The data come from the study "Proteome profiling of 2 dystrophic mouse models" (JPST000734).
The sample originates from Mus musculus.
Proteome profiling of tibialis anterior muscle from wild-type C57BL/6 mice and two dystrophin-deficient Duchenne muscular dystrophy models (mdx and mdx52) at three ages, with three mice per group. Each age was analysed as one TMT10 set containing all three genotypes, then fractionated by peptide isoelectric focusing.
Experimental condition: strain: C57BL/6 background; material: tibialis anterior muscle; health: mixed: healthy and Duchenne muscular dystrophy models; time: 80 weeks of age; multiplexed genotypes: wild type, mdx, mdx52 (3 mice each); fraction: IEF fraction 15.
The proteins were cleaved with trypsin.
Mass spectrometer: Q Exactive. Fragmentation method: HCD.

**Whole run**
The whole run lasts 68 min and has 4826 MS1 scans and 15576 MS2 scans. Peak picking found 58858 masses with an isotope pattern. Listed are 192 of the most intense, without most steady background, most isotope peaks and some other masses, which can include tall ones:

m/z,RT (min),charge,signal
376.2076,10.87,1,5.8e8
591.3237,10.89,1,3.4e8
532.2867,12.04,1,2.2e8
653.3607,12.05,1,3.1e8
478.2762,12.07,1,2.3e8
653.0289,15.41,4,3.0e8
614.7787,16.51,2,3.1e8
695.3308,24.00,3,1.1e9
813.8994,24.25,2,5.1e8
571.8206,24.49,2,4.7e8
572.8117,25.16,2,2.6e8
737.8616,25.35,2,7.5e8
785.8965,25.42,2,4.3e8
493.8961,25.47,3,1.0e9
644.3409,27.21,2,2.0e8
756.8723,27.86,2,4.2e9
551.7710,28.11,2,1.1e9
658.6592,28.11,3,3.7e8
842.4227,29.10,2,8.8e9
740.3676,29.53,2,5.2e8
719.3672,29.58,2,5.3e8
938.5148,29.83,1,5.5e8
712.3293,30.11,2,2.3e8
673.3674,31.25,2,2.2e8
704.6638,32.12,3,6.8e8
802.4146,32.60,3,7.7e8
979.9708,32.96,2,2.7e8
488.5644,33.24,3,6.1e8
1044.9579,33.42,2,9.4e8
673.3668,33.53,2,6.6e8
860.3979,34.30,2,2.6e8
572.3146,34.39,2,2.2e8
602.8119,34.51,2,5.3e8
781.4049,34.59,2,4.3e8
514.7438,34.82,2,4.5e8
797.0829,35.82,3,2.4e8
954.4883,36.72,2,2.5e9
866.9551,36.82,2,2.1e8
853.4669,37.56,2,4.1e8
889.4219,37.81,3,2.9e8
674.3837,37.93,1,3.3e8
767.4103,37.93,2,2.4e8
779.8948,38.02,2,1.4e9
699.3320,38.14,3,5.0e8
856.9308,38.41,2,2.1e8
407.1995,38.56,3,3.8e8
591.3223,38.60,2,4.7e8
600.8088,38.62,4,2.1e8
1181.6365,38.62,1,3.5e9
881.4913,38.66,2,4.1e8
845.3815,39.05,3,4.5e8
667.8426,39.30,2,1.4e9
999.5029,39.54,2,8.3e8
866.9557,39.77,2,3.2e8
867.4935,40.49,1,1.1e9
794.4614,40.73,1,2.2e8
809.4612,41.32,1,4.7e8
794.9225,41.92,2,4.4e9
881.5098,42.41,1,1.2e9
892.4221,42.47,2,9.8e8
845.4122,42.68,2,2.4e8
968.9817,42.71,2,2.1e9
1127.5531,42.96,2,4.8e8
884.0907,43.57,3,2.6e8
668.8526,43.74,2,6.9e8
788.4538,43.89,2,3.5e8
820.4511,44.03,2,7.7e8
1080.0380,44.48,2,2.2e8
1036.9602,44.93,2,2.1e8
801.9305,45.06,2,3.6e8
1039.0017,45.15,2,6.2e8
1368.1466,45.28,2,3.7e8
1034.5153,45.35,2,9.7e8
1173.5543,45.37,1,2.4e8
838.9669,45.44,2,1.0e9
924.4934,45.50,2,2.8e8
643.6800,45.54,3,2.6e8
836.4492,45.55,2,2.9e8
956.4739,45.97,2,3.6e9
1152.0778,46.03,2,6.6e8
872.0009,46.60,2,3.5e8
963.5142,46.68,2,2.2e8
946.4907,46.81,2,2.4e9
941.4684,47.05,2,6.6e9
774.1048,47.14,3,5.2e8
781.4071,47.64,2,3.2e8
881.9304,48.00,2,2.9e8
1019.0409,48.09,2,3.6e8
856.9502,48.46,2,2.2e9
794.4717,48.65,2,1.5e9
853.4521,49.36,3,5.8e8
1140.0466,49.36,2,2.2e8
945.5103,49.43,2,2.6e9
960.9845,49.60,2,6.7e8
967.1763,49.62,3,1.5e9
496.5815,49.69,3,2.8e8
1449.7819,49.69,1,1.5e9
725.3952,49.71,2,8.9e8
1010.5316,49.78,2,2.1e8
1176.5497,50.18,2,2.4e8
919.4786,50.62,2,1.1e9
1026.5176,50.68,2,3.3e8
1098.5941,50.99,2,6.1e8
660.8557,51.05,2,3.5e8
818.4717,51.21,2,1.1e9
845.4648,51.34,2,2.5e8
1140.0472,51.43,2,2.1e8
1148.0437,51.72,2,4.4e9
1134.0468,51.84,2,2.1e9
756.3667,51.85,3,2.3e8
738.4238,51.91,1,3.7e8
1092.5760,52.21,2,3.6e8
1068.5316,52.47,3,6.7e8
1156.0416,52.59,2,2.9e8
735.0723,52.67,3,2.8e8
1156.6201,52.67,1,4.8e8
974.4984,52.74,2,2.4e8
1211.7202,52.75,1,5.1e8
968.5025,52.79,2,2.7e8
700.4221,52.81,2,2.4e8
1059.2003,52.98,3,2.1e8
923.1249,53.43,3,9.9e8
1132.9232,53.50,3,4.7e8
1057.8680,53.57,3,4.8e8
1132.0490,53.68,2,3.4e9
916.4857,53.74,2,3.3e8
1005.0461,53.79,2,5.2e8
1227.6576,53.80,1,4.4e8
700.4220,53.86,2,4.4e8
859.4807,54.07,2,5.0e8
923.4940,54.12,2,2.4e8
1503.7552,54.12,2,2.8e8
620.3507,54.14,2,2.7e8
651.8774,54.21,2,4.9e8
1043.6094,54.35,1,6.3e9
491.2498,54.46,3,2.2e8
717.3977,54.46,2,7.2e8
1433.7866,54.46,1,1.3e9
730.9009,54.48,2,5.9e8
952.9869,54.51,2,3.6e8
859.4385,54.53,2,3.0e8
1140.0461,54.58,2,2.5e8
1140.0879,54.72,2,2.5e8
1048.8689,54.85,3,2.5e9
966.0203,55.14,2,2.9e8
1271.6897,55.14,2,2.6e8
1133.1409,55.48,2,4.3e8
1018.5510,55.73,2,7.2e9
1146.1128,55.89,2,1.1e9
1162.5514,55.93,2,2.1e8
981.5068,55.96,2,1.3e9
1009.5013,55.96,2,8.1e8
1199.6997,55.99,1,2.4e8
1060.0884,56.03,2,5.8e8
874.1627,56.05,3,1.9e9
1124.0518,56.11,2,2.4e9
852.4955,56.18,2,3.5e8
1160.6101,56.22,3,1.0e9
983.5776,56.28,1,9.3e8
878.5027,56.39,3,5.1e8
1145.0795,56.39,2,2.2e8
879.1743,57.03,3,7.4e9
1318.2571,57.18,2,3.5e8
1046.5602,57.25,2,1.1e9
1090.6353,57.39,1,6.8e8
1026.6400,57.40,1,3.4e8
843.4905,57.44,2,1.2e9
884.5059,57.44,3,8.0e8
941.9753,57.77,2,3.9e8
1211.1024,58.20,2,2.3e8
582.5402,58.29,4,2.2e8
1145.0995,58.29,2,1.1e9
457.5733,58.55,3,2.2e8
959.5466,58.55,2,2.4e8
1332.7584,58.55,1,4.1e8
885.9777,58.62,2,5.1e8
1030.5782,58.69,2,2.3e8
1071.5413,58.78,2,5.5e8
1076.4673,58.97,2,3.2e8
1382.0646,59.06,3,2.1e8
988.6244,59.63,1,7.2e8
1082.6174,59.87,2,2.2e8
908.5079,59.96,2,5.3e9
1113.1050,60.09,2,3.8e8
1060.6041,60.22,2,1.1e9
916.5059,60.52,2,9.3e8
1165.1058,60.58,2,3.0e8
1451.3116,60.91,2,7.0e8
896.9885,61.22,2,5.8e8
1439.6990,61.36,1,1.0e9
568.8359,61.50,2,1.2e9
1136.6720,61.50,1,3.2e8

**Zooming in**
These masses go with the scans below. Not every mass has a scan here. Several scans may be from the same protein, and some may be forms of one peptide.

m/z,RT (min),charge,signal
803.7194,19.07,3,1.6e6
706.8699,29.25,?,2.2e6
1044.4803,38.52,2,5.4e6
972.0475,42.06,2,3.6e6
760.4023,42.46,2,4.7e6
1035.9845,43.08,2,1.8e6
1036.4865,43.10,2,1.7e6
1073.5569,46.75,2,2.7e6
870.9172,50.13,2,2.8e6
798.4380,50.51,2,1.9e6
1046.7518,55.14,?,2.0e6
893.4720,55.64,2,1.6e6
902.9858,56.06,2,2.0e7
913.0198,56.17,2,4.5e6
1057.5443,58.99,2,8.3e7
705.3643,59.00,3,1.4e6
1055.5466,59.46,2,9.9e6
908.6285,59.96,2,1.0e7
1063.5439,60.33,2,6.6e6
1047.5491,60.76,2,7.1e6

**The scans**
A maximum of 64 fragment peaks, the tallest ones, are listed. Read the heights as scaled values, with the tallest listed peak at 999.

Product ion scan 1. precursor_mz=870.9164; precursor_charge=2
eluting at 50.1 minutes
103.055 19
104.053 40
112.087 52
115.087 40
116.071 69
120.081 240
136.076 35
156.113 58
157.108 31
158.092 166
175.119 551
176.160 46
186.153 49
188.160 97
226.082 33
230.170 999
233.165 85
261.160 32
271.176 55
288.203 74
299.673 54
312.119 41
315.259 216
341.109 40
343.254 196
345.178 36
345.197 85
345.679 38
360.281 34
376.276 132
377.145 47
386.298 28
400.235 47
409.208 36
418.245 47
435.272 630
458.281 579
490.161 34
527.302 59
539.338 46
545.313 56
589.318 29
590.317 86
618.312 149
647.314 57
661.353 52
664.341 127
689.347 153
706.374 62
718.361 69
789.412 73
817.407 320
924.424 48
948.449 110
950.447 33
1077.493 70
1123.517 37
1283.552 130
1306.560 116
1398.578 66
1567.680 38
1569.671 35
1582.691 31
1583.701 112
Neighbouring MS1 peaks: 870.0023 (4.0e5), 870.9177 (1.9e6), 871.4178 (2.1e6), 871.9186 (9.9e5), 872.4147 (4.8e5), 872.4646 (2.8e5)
Candidate peptides:
  (tmt)-LDC(cam)AQMENDFLR: near certain, 99%
From: Myosin XVIIIb (Myo18b, E9PV66)
Matched peaks:
ion	m/z
y1	175.119
y2	288.203
y3	435.272
y5	664.341
y7	924.424
y9	1123.517
y10	1283.552
y11	1398.578
b1	343.254
b2	458.281
b3	618.312
b4	689.347
b5	817.407
b6	948.449
b7	1077.493
b9	1306.560
y1-18	157.108
y1-17	158.092
y2-17	271.176
y3-17	418.245
y5-17	647.314
a1	315.259
a3	590.317
a4	661.353
a5	789.412
internal FL-28	233.165
internal FL	261.160
internal NDF	377.145
internal MEND	490.161
immonium M	104.053
immonium R-17	112.087
immonium F	120.081
whole tag	230.170

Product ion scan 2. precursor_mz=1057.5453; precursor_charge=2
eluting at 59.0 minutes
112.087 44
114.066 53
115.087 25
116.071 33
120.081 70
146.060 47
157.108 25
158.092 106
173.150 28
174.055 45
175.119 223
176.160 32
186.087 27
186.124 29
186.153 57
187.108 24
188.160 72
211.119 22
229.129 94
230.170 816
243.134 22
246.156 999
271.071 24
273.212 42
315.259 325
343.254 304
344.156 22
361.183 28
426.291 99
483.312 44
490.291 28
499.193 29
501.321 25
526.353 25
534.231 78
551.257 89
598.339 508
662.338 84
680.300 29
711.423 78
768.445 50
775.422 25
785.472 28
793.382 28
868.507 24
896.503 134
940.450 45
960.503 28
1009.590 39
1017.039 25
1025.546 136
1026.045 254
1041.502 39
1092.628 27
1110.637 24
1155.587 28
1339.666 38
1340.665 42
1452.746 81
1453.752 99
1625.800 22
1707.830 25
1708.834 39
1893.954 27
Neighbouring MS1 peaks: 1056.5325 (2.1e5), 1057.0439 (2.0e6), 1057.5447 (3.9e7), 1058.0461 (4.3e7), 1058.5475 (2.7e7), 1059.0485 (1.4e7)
Candidate peptides:
  (tmt)-LM(ox)GDLGQLTFLEW(kyn)DAR: very likely, 90%
From: NADH dehydrogenase [ubiquinone] 1 alpha subcomplex subunit 9, mitochondrial (Ndufa9, Q9DC69)
Matched peaks:
ion	m/z
y1	175.119
y2	246.156
y3	361.183
y4	551.257
y5	680.300
y6	793.382
y7	940.450
y8	1041.502
y11	1339.666
y12	1452.746
b1	343.254
b2	490.291
b4	662.338
b5	775.422
b7	960.503
y1-18	157.108
y1-17	158.092
y2-17	229.129
y3-17	344.156
y4-17	534.231
y15-64	1707.830
b2-64	426.291
b3-64	483.312
b4-64	598.339
b5-64	711.423
b6-64	768.445
b7-64	896.503
b8-64	1009.590
b9-64	1110.637
a1	315.259
precursor-64(2+)	1025.546
internal GQ	186.087
internal LE	243.134
immonium R-17	112.087
immonium F	120.081
whole tag	230.170
precursor-64(2+) 13C	1026.045
y11 13C	1340.665
y12 13C	1453.752
y15-64 13C	1708.834

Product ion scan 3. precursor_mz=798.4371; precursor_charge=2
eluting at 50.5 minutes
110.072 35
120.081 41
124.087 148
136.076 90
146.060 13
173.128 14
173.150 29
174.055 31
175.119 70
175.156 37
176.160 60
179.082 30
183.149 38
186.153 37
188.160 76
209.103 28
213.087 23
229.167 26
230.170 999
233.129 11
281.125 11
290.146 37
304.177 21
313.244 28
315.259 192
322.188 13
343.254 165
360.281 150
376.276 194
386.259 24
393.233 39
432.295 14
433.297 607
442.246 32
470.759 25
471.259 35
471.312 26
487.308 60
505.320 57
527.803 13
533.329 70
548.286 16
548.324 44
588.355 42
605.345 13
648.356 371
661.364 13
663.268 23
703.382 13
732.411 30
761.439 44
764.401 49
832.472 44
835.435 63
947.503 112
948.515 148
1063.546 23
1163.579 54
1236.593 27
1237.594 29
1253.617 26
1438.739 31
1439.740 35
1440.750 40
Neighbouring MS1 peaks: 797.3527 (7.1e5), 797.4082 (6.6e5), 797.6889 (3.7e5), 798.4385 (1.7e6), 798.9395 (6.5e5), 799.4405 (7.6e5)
Candidate peptides:
  (tmt)-IW(kyn)DLADTDGK(tmt): very likely, 90%
From: Epidermal growth factor receptor substrate 15 (Eps15, P42567)
Matched peaks:
ion	m/z
y1	376.276
y2	433.297
y3	548.324
y5	764.401
y6	835.435
y7	948.515
y8	1063.546
y9	1253.617
b1	343.254
b2	533.329
b3	648.356
b4	761.439
b5	832.472
b6	947.503
b8	1163.579
y9-17	1236.593
a1	315.259
whole tag	230.170
y9-17 13C	1237.594

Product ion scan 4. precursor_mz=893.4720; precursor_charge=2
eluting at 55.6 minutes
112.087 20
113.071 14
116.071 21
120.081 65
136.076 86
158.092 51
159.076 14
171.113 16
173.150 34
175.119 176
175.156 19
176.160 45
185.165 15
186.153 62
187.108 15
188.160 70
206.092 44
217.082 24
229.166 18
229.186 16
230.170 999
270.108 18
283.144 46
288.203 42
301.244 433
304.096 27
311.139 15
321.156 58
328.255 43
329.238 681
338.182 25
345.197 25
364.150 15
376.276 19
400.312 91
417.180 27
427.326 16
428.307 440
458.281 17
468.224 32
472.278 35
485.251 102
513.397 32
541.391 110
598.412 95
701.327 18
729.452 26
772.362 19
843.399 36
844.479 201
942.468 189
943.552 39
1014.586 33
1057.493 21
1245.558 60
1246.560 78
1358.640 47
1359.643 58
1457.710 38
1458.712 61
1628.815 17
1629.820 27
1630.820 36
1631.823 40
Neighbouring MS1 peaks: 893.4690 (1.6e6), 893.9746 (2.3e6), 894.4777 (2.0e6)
Candidate peptides:
  (tmt)-VVIGMDVAASEFYR: near certain, 99%
From: Beta-enolase (Eno3, P21550) (or a close relative)
Matched peaks:
ion	m/z
y1	175.119
y2	338.182
y3	485.251
y5	701.327
y6	772.362
y7	843.399
y8	942.468
y9	1057.493
y11	1245.558
y12	1358.640
y13	1457.710
b1	329.238
b2	428.307
b3	541.391
b4	598.412
b5	729.452
b6	844.479
b7	943.552
b8	1014.586
y1-17	158.092
y2-17	321.156
y3-17	468.224
a1	301.244
a2	400.312
a3	513.397
internal AS	159.076
internal IG	171.113
internal SE	217.082
internal FY-28	283.144
internal GMD	304.096
internal FY	311.139
internal SEF	364.150
internal IGMD	417.180
immonium R-17	112.087
immonium F	120.081
immonium Y	136.076
whole tag	230.170
y11 13C	1246.560
y12 13C	1359.643
y13 13C	1458.712

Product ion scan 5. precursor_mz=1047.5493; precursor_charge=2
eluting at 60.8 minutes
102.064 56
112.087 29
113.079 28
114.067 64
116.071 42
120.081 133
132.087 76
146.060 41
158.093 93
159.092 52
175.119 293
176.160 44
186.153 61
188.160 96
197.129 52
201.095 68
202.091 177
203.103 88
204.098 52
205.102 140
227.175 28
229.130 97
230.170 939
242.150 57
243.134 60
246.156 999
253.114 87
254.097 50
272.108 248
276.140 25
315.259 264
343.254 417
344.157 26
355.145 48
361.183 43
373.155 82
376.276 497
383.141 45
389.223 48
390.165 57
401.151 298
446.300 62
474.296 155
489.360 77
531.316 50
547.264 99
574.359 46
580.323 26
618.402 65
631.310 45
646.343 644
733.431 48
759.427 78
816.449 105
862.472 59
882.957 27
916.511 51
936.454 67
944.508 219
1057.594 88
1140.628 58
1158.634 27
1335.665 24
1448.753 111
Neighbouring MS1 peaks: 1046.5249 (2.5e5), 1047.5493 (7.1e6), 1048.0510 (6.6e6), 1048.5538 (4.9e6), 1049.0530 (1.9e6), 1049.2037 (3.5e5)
Against scan 2, this peptide measures about 19.99 Da lighter. Shared peaks include that scan's b1, y1, y2 and y3.
Candidate peptides:
  (tmt)-LMGDLGQLTFLEWDAR: near certain, 99%
From: NADH dehydrogenase [ubiquinone] 1 alpha subcomplex subunit 9, mitochondrial (Ndufa9, Q9DC69)
Matched peaks:
ion	m/z
y1	175.119
y2	246.156
y3	361.183
y4	547.264
y7	936.454
y11	1335.665
y12	1448.753
b1	343.254
b2	474.296
b3	531.316
b4	646.343
b5	759.427
b6	816.449
b7	944.508
b8	1057.594
b9	1158.634
y1-17	158.093
y2-17	229.130
y3-17	344.157
y10-17(2+)	631.310
b9-18	1140.628
a1	315.259
a2	446.300
a7	916.511
internal QL	242.150
internal LE	243.134
immonium R-17	112.087
immonium F	120.081
immonium W	159.092
whole tag	230.170

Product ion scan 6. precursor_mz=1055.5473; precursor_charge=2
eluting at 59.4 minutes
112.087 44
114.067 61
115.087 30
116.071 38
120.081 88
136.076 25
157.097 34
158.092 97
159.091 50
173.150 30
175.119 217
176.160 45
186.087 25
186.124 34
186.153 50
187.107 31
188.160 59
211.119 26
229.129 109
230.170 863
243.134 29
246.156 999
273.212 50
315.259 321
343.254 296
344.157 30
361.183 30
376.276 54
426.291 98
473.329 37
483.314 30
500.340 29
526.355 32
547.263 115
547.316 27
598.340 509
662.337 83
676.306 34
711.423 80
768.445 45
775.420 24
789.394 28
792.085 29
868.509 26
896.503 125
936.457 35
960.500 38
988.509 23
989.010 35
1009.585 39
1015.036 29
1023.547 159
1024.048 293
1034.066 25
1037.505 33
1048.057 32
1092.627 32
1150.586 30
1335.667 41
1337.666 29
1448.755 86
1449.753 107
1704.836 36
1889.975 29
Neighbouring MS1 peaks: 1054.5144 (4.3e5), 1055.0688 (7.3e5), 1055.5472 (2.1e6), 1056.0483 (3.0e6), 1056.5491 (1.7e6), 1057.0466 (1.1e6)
Against scan 2, this peptide measures about 4.00 Da lighter. Recurring here: scan 2's b1, b4, b5, b7, y1, y2 and y3. Moved by the same mass: scan 2's y4 to 547.263, y5 to 676.306, y6 to 789.394, y7 to 936.457, y8 to 1037.505.
Candidate peptides:
  (tmt)-LM(ox)GDLGQLTFLEWDAR: near certain, 99%
From: NADH dehydrogenase [ubiquinone] 1 alpha subcomplex subunit 9, mitochondrial (Ndufa9, Q9DC69)
Matched peaks:
ion	m/z
y1	175.119
y2	246.156
y3	361.183
y4	547.263
y5	676.306
y6	789.394
y7	936.457
y8	1037.505
y9	1150.586
y11	1335.667
y12	1448.755
b1	343.254
b3	547.316
b4	662.337
b5	775.420
b7	960.500
y1-17	158.092
y2-17	229.129
y3-17	344.157
b2-64	426.291
b3-64	483.314
b4-64	598.340
b5-64	711.423
b6-64	768.445
b7-64	896.503
b8-64	1009.585
a1	315.259
precursor-64(2+)	1023.547
internal GQ	186.087
internal LE	243.134
immonium R-17	112.087
immonium F	120.081
immonium W	159.091
whole tag	230.170
precursor-64(2+) 13C	1024.048
y12 13C	1449.753

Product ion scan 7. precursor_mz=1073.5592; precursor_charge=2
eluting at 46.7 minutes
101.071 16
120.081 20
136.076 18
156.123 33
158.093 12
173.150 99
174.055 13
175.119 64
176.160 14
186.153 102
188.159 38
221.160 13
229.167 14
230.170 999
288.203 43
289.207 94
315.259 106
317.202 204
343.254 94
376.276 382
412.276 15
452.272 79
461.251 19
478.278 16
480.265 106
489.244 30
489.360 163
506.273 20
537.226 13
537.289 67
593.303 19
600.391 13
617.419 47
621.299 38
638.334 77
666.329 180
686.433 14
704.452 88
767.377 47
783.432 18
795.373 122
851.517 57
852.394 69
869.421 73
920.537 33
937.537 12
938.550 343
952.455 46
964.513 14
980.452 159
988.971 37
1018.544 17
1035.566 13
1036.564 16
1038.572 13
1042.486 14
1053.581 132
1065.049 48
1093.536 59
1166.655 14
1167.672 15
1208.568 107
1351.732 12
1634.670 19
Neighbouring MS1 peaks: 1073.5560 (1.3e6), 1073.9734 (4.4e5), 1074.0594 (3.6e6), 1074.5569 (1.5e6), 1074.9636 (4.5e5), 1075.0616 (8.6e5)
Candidate peptides:
  (tmt)-SYGEEGQLN(deam)SFSQLK(tmt): near certain, 99%
From: Svs2 protein (Semg1, Q3B802)
Matched peaks:
ion	m/z
y1	376.276
y2	489.360
y3	617.419
y4	704.452
y5	851.517
y6	938.550
y7	1053.581
y8	1166.655
y10	1351.732
b1	317.202
b2	480.265
b3	537.289
b4	666.329
b5	795.373
b6	852.394
b7	980.452
b8	1093.536
b9	1208.568
y3-17	600.391
y4-18	686.433
y6-18	920.537
y7-18	1035.566
a1	289.207
a2	452.272
a4	638.334
a5	767.377
a7	952.455
precursor-17(2+)	1065.049
immonium Q	101.071
immonium F	120.081
immonium Y	136.076
whole tag	230.170
y7-18 13C	1036.564

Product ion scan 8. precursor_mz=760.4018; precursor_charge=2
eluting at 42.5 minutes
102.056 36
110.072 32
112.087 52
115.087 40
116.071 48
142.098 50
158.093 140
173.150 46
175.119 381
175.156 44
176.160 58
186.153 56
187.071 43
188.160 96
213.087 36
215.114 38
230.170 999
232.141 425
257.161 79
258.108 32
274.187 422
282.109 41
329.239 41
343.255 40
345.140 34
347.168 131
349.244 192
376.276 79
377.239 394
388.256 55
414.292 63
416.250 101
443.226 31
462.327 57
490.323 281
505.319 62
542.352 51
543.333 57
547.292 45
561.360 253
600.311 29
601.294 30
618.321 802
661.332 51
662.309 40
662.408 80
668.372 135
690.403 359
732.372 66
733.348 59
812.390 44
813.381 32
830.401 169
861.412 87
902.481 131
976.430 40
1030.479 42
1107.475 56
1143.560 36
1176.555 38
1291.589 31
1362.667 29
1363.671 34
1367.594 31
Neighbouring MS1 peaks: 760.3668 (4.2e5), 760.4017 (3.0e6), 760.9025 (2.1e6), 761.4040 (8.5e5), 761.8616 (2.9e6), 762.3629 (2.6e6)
Candidate peptides:
  (tmt)-FLAEPDSAGEVR: near certain, 99%
From: Kelch-like protein 40 (Klhl40, Q9D783)
Matched peaks:
ion	m/z
y1	175.119
y2	274.187
y6	618.321
y7	733.348
y8	830.401
y10	1030.479
y11	1143.560
b1	377.239
b2	490.323
b3	561.360
b4	690.403
b6	902.481
y1-17	158.093
y2-17	257.161
y4-17	443.226
y6-18	600.311
y6-17	601.294
y8-18	812.390
y8-17	813.381
a1	349.244
a2	462.327
a4	662.408
internal GE	187.071
internal PD	213.087
internal AGE	258.108
internal SAGE	345.140
immonium E	102.056
immonium R-17	112.087
whole tag	230.170

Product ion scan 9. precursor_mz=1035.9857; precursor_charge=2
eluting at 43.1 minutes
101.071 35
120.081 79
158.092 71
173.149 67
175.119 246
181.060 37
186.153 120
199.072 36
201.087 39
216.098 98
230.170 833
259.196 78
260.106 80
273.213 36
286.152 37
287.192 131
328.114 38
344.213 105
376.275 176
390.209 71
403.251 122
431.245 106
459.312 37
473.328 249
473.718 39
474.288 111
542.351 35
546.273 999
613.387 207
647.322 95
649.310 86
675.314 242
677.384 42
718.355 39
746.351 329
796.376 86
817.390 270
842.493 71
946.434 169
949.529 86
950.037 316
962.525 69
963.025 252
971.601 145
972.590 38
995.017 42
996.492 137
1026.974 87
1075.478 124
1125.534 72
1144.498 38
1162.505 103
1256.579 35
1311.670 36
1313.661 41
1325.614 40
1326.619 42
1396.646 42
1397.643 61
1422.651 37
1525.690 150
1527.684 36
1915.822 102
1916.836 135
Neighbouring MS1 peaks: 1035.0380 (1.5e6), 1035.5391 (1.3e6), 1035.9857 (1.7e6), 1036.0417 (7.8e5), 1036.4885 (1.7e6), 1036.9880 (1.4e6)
Candidate peptides:
  (tmt)-GGSDEAAEESLFMQSQR: near certain, 99%
From: Svs2 protein (Semg1, Q3B802)
Matched peaks:
ion	m/z
y1	175.119
y3	390.209
y5	649.310
y6	796.376
y8	996.492
y9	1125.534
y11	1325.614
y12	1396.646
y13	1525.690
b1	287.192
b2	344.213
b3	431.245
b4	546.273
b5	675.314
b6	746.351
b7	817.390
b8	946.434
b9	1075.478
b10	1162.505
b12	1422.651
y1-17	158.092
y2-17	286.152
b10-18	1144.498
a1	259.196
a3	403.251
a5	647.322
a6	718.355
precursor-18(2+)	1026.974
internal EA	201.087
internal QS	216.098
internal MQ	260.106
immonium Q	101.071
immonium F	120.081
whole tag	230.170
y11 13C	1326.619
y12 13C	1397.643

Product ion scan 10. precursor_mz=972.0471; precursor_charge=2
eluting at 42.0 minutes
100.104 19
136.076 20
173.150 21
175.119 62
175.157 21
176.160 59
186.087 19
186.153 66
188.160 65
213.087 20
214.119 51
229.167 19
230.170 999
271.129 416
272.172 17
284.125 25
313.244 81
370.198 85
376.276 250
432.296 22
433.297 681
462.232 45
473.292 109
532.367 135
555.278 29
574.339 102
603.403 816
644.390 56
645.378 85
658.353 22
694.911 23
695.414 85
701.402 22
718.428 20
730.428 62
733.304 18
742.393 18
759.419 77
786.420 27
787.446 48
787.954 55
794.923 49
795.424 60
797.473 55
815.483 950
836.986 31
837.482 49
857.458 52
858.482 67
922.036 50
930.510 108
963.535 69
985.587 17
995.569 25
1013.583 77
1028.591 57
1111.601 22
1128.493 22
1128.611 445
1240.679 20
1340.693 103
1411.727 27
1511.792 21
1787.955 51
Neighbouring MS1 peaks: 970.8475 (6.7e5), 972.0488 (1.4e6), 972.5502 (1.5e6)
Candidate peptides:
  (tmt)-GIVNATK(succ)DPDAVGK(tmt): very likely, 85%
From: NADH dehydrogenase [ubiquinone] 1 alpha subcomplex subunit 9, mitochondrial (Ndufa9, Q9DC69)
Matched peaks:
ion	m/z
y1	376.276
y2	433.297
y3	532.367
y4	603.403
y5	718.428
y6	815.483
y7	930.510
b7	1013.583
b8	1128.611
b10	1340.693
b11	1411.727
y5-17	701.402
y6-18	797.473
b7-18	995.569
a7	985.587
precursor-17(2+)	963.535
internal NA	186.087
internal DP	213.087
internal VN	214.119
internal PDA	284.125
whole tag	230.170

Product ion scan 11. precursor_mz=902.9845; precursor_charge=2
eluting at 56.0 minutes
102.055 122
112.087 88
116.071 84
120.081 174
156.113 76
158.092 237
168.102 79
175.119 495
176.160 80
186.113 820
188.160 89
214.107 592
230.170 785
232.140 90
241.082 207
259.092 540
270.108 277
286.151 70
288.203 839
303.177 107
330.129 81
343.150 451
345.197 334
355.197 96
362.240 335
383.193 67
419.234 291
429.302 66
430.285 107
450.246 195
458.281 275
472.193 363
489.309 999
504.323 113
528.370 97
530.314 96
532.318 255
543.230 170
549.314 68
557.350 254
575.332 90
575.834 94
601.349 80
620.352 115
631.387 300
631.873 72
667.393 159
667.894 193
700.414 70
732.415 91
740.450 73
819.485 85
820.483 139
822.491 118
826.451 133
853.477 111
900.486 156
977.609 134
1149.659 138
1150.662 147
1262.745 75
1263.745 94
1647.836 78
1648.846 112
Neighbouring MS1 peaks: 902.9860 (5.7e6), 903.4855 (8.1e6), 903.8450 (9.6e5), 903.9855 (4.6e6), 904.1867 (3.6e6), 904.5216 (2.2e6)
Candidate peptides:
  (tmt)-IEEALGDK(succ)AVFAGR: long shot, 35%
From: Beta-enolase (Eno3, P21550), if the peptide is right
Matched peaks:
ion	m/z
y1	175.119
y2	232.140
y3	303.177
y4	450.246
y5	549.314
y6	620.352
y1-17	158.092
y3-17	286.151
immonium E	102.055
immonium R-17	112.087
immonium F	120.081
whole tag	230.170

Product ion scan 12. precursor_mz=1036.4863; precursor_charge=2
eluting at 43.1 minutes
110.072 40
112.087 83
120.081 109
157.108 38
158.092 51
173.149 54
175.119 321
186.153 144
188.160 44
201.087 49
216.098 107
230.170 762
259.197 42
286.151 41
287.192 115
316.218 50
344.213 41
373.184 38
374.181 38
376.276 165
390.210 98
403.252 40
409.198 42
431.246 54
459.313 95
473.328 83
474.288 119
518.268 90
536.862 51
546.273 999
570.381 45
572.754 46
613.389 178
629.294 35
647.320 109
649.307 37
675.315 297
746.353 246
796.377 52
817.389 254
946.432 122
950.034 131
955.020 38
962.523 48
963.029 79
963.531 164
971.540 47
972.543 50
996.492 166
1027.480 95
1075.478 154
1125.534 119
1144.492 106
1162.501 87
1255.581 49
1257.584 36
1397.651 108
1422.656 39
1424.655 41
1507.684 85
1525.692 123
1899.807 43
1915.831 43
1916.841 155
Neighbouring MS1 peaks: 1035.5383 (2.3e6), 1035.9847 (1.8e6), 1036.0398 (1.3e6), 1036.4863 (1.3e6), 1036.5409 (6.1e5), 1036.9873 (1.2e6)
Candidate peptides:
  (tmt)-GGSDEAAEESLFMQSQR at M+1: near certain, 99%
From: Svs2 protein (Semg1, Q3B802)
Matched peaks:
ion	m/z
y1	175.119
y3	390.210
y4	518.268
y5	649.307
y6	796.377
y8	996.492
y9	1125.534
y13	1525.692
b1	287.192
b2	344.213
b3	431.246
b4	546.273
b5	675.315
b6	746.353
b7	817.389
b8	946.432
b9	1075.478
b10	1162.501
b12	1422.656
y1-18	157.108
y1-17	158.092
y2-17	286.151
y3-17	373.184
y13-18	1507.684
b10-18	1144.492
b11-18	1257.584
a1	259.197
a2	316.218
a3	403.252
a5	647.320
internal EA	201.087
internal QS	216.098
immonium R-17	112.087
immonium F	120.081
whole tag	230.170

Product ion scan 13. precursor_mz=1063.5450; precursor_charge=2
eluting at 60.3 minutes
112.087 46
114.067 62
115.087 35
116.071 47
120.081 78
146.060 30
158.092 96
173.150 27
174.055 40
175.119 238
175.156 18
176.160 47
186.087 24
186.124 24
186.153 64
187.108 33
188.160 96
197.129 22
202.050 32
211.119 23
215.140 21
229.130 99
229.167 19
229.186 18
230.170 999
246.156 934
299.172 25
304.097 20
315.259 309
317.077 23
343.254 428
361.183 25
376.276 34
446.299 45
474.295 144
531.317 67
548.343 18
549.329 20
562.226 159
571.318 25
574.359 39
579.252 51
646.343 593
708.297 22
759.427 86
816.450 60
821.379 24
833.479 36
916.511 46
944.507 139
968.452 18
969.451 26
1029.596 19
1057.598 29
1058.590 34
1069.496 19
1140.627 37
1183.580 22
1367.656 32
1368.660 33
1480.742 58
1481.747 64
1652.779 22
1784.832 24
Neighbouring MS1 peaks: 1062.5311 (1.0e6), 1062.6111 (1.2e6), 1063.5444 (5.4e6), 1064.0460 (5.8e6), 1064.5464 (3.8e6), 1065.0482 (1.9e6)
Relative to scan 5, the neutral mass is about 31.99 Da heavier. Recurring here: scan 5's b4, b5, b6, b7, b8, y1, y2 and y3. Shifted by that mass: scan 5's y4 to 579.252, y7 to 968.452, y11 to 1367.656, y12 to 1480.742.
Candidate peptides:
  (tmt)-LMGDLGQLTFLEW(diox)DAR: very likely, 90%
From: NADH dehydrogenase [ubiquinone] 1 alpha subcomplex subunit 9, mitochondrial (Ndufa9, Q9DC69)
Matched peaks:
ion	m/z
y1	175.119
y2	246.156
y3	361.183
y4	579.252
y5	708.297
y6	821.379
y7	968.452
y8	1069.496
y11	1367.656
y12	1480.742
y14	1652.779
b1	343.254
b2	474.295
b3	531.317
b4	646.343
b5	759.427
b6	816.450
b7	944.507
b8	1057.598
y1-17	158.092
y2-17	229.130
y4-17	562.226
b9-18	1140.627
a1	315.259
a2	446.299
a7	916.511
a8	1029.596
internal GQ	186.087
internal LT-18	197.129
internal LT	215.140
internal LGQ	299.172
internal MGD	304.097
immonium R-17	112.087
immonium F	120.081
whole tag	230.170
y11 13C	1368.660
y12 13C	1481.747

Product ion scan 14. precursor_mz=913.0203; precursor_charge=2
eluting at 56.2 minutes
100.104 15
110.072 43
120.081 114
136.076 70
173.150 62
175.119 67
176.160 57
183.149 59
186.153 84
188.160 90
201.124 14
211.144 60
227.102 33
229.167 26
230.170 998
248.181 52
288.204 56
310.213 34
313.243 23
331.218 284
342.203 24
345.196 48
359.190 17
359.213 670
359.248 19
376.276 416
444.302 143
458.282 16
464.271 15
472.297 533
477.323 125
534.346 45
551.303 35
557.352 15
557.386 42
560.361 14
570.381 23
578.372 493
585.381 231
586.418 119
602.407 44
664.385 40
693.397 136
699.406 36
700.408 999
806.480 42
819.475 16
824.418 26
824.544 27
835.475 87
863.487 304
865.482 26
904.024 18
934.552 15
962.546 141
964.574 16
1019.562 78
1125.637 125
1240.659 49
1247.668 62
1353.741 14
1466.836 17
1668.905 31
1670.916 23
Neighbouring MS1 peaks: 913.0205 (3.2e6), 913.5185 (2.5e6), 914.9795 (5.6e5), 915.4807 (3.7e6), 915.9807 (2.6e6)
Candidate peptides:
  (tmt)-ELLDYVGLDTTK(tmt): near certain, 99%
From: Hydroxyacyl-coenzyme A dehydrogenase, mitochondrial (Hadh, Q61425)
Matched peaks:
ion	m/z
y1	376.276
y2	477.323
y3	578.372
y4	693.397
y5	806.480
y8	1125.637
y9	1240.659
y10	1353.741
y11	1466.836
b1	359.213
b2	472.297
b3	585.381
b4	700.408
b6	962.546
b7	1019.562
b9	1247.668
y1-17	359.248
y3-18	560.361
a1	331.218
a2	444.302
a3	557.386
precursor-18(2+)	904.024
internal LLD	342.203
immonium Y	136.076
whole tag	230.170

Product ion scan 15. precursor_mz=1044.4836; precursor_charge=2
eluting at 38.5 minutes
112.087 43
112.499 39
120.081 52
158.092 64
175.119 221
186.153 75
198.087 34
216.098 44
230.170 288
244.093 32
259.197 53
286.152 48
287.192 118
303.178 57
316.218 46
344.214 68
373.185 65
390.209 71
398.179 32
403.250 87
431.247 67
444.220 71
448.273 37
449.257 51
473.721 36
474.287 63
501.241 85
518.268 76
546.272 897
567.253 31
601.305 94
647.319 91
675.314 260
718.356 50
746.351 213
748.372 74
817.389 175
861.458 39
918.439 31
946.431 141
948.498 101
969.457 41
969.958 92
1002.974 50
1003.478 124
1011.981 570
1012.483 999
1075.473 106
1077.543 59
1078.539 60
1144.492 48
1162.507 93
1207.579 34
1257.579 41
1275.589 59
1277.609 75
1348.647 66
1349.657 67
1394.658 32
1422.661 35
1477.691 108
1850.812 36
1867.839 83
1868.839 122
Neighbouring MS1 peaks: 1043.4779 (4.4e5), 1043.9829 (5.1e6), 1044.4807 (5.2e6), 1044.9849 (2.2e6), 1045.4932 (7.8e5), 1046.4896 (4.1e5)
Candidate peptides:
  (tmt)-GGSDEAAEESLFM(ox)QSQR at M+1: near certain, 99%
From: Svs2 protein (Semg1, Q3B802)
Matched peaks:
ion	m/z
y1	175.119
y2	303.178
y3	390.209
y4	518.268
y8	1012.483
b1	287.192
b2	344.214
b3	431.247
b4	546.272
b5	675.314
b6	746.351
b7	817.389
b8	946.431
b9	1075.473
b10	1162.507
b11	1275.589
b12	1422.661
y1-17	158.092
y2-17	286.152
y3-17	373.185
y4-17	501.241
y5-64	601.305
y6-64	748.372
y7-64	861.458
y11-64	1277.609
y12-64	1348.647
y13-64	1477.691
b10-18	1144.492
b11-18	1257.579
a1	259.197
a2	316.218
a3	403.250
a5	647.319
a6	718.356
a8	918.439
a12	1394.658
precursor-64(2+)	1011.981
internal QS-18	198.087
internal QS	216.098
immonium R-17	112.087
immonium F	120.081
whole tag	230.170
y12-64 13C	1349.657

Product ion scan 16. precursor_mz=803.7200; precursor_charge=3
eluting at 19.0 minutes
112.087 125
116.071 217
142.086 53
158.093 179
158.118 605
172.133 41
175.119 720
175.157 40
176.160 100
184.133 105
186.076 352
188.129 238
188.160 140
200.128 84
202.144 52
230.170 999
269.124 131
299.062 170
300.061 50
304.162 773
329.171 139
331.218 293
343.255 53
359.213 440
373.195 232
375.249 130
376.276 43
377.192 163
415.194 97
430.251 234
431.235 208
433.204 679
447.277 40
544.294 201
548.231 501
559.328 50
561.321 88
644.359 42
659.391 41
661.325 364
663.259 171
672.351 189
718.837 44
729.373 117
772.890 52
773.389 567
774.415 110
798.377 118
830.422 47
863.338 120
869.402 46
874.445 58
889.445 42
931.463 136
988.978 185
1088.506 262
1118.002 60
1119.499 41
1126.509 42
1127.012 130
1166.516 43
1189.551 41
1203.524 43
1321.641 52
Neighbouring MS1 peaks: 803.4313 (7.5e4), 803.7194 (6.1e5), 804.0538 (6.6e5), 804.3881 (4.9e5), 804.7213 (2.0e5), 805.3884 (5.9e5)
Candidate peptides:
  (tmt)-EANQGTE(me)DTK(tmt)AEDDEER: very likely, 85%
From: Kelch-like protein 40 (Klhl40, Q9D783)
Matched peaks:
ion	m/z
y1	175.119
y2	304.162
y3	433.204
y4	548.231
y5	663.259
y7	863.338
y9	1321.641
y9(2+)	661.325
y10(2+)	718.837
y13(2+)	869.402
b1	359.213
b2	430.251
b3	544.294
b4	672.351
b5	729.373
b6	830.422
b8	1088.506
b9	1189.551
b13(2+)	931.463
b14(2+)	988.978
y1-17	158.093
y3-18	415.194
a1	331.218
a4	644.359
internal TK(tmt)AE	659.391
immonium R-17	112.087
whole tag	230.170

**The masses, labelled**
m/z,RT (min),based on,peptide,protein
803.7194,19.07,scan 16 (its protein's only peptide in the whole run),(tmt)-EANQGTE(me)DTK(tmt)AEDDEER,Klhl40 (rests on one peptide)
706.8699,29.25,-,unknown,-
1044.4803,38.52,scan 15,(tmt)-GGSDEAAEESLFM(ox)QSQR at M+1,Semg1
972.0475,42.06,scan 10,(tmt)-GIVNATK(succ)DPDAVGK(tmt),Ndufa9
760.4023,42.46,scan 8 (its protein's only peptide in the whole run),(tmt)-FLAEPDSAGEVR,Klhl40 (rests on one peptide)
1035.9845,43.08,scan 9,(tmt)-GGSDEAAEESLFMQSQR,Semg1
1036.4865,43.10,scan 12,(tmt)-GGSDEAAEESLFMQSQR at M+1,Semg1
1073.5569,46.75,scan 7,(tmt)-SYGEEGQLN(deam)SFSQLK(tmt),Semg1
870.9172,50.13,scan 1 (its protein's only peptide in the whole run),(tmt)-LDC(cam)AQMENDFLR,Myo18b (rests on one peptide)
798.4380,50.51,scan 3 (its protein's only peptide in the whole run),(tmt)-IW(kyn)DLADTDGK(tmt),Eps15 (rests on one peptide)
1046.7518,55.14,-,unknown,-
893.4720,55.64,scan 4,(tmt)-VVIGMDVAASEFYR,Eno3 (or a close relative)
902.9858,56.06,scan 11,(tmt)-IEEALGDK(succ)AVFAGR (only a guess),"Eno3, if the peptide is right"
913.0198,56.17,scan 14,(tmt)-ELLDYVGLDTTK(tmt),Hadh
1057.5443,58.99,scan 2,(tmt)-LM(ox)GDLGQLTFLEW(kyn)DAR,Ndufa9
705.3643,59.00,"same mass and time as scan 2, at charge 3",(tmt)-LM(ox)GDLGQLTFLEW(kyn)DAR,Ndufa9
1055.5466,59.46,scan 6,(tmt)-LM(ox)GDLGQLTFLEWDAR,Ndufa9
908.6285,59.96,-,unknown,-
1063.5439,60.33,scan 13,(tmt)-LMGDLGQLTFLEW(diox)DAR,Ndufa9
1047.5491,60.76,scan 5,(tmt)-LMGDLGQLTFLEWDAR,Ndufa9

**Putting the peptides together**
- Scans 2, 5, 6, 10 and 13: 2 peptides of NADH dehydrogenase [ubiquinone] 1 alpha subcomplex subunit 9, mitochondrial (Ndufa9, Q9DC69). These scans cover residues 96-111 and 248-261 of its 377 residues.
- Scans 7, 9, 12 and 15: 2 peptides of Svs2 protein (Semg1, Q3B802). These scans cover residues 53-69 and 220-234 of its 409 residues.
- Scans 8 and 16: 2 peptides of Kelch-like protein 40 (Klhl40, Q9D783). These scans cover residues 62-73 and 284-300 of its 621 residues.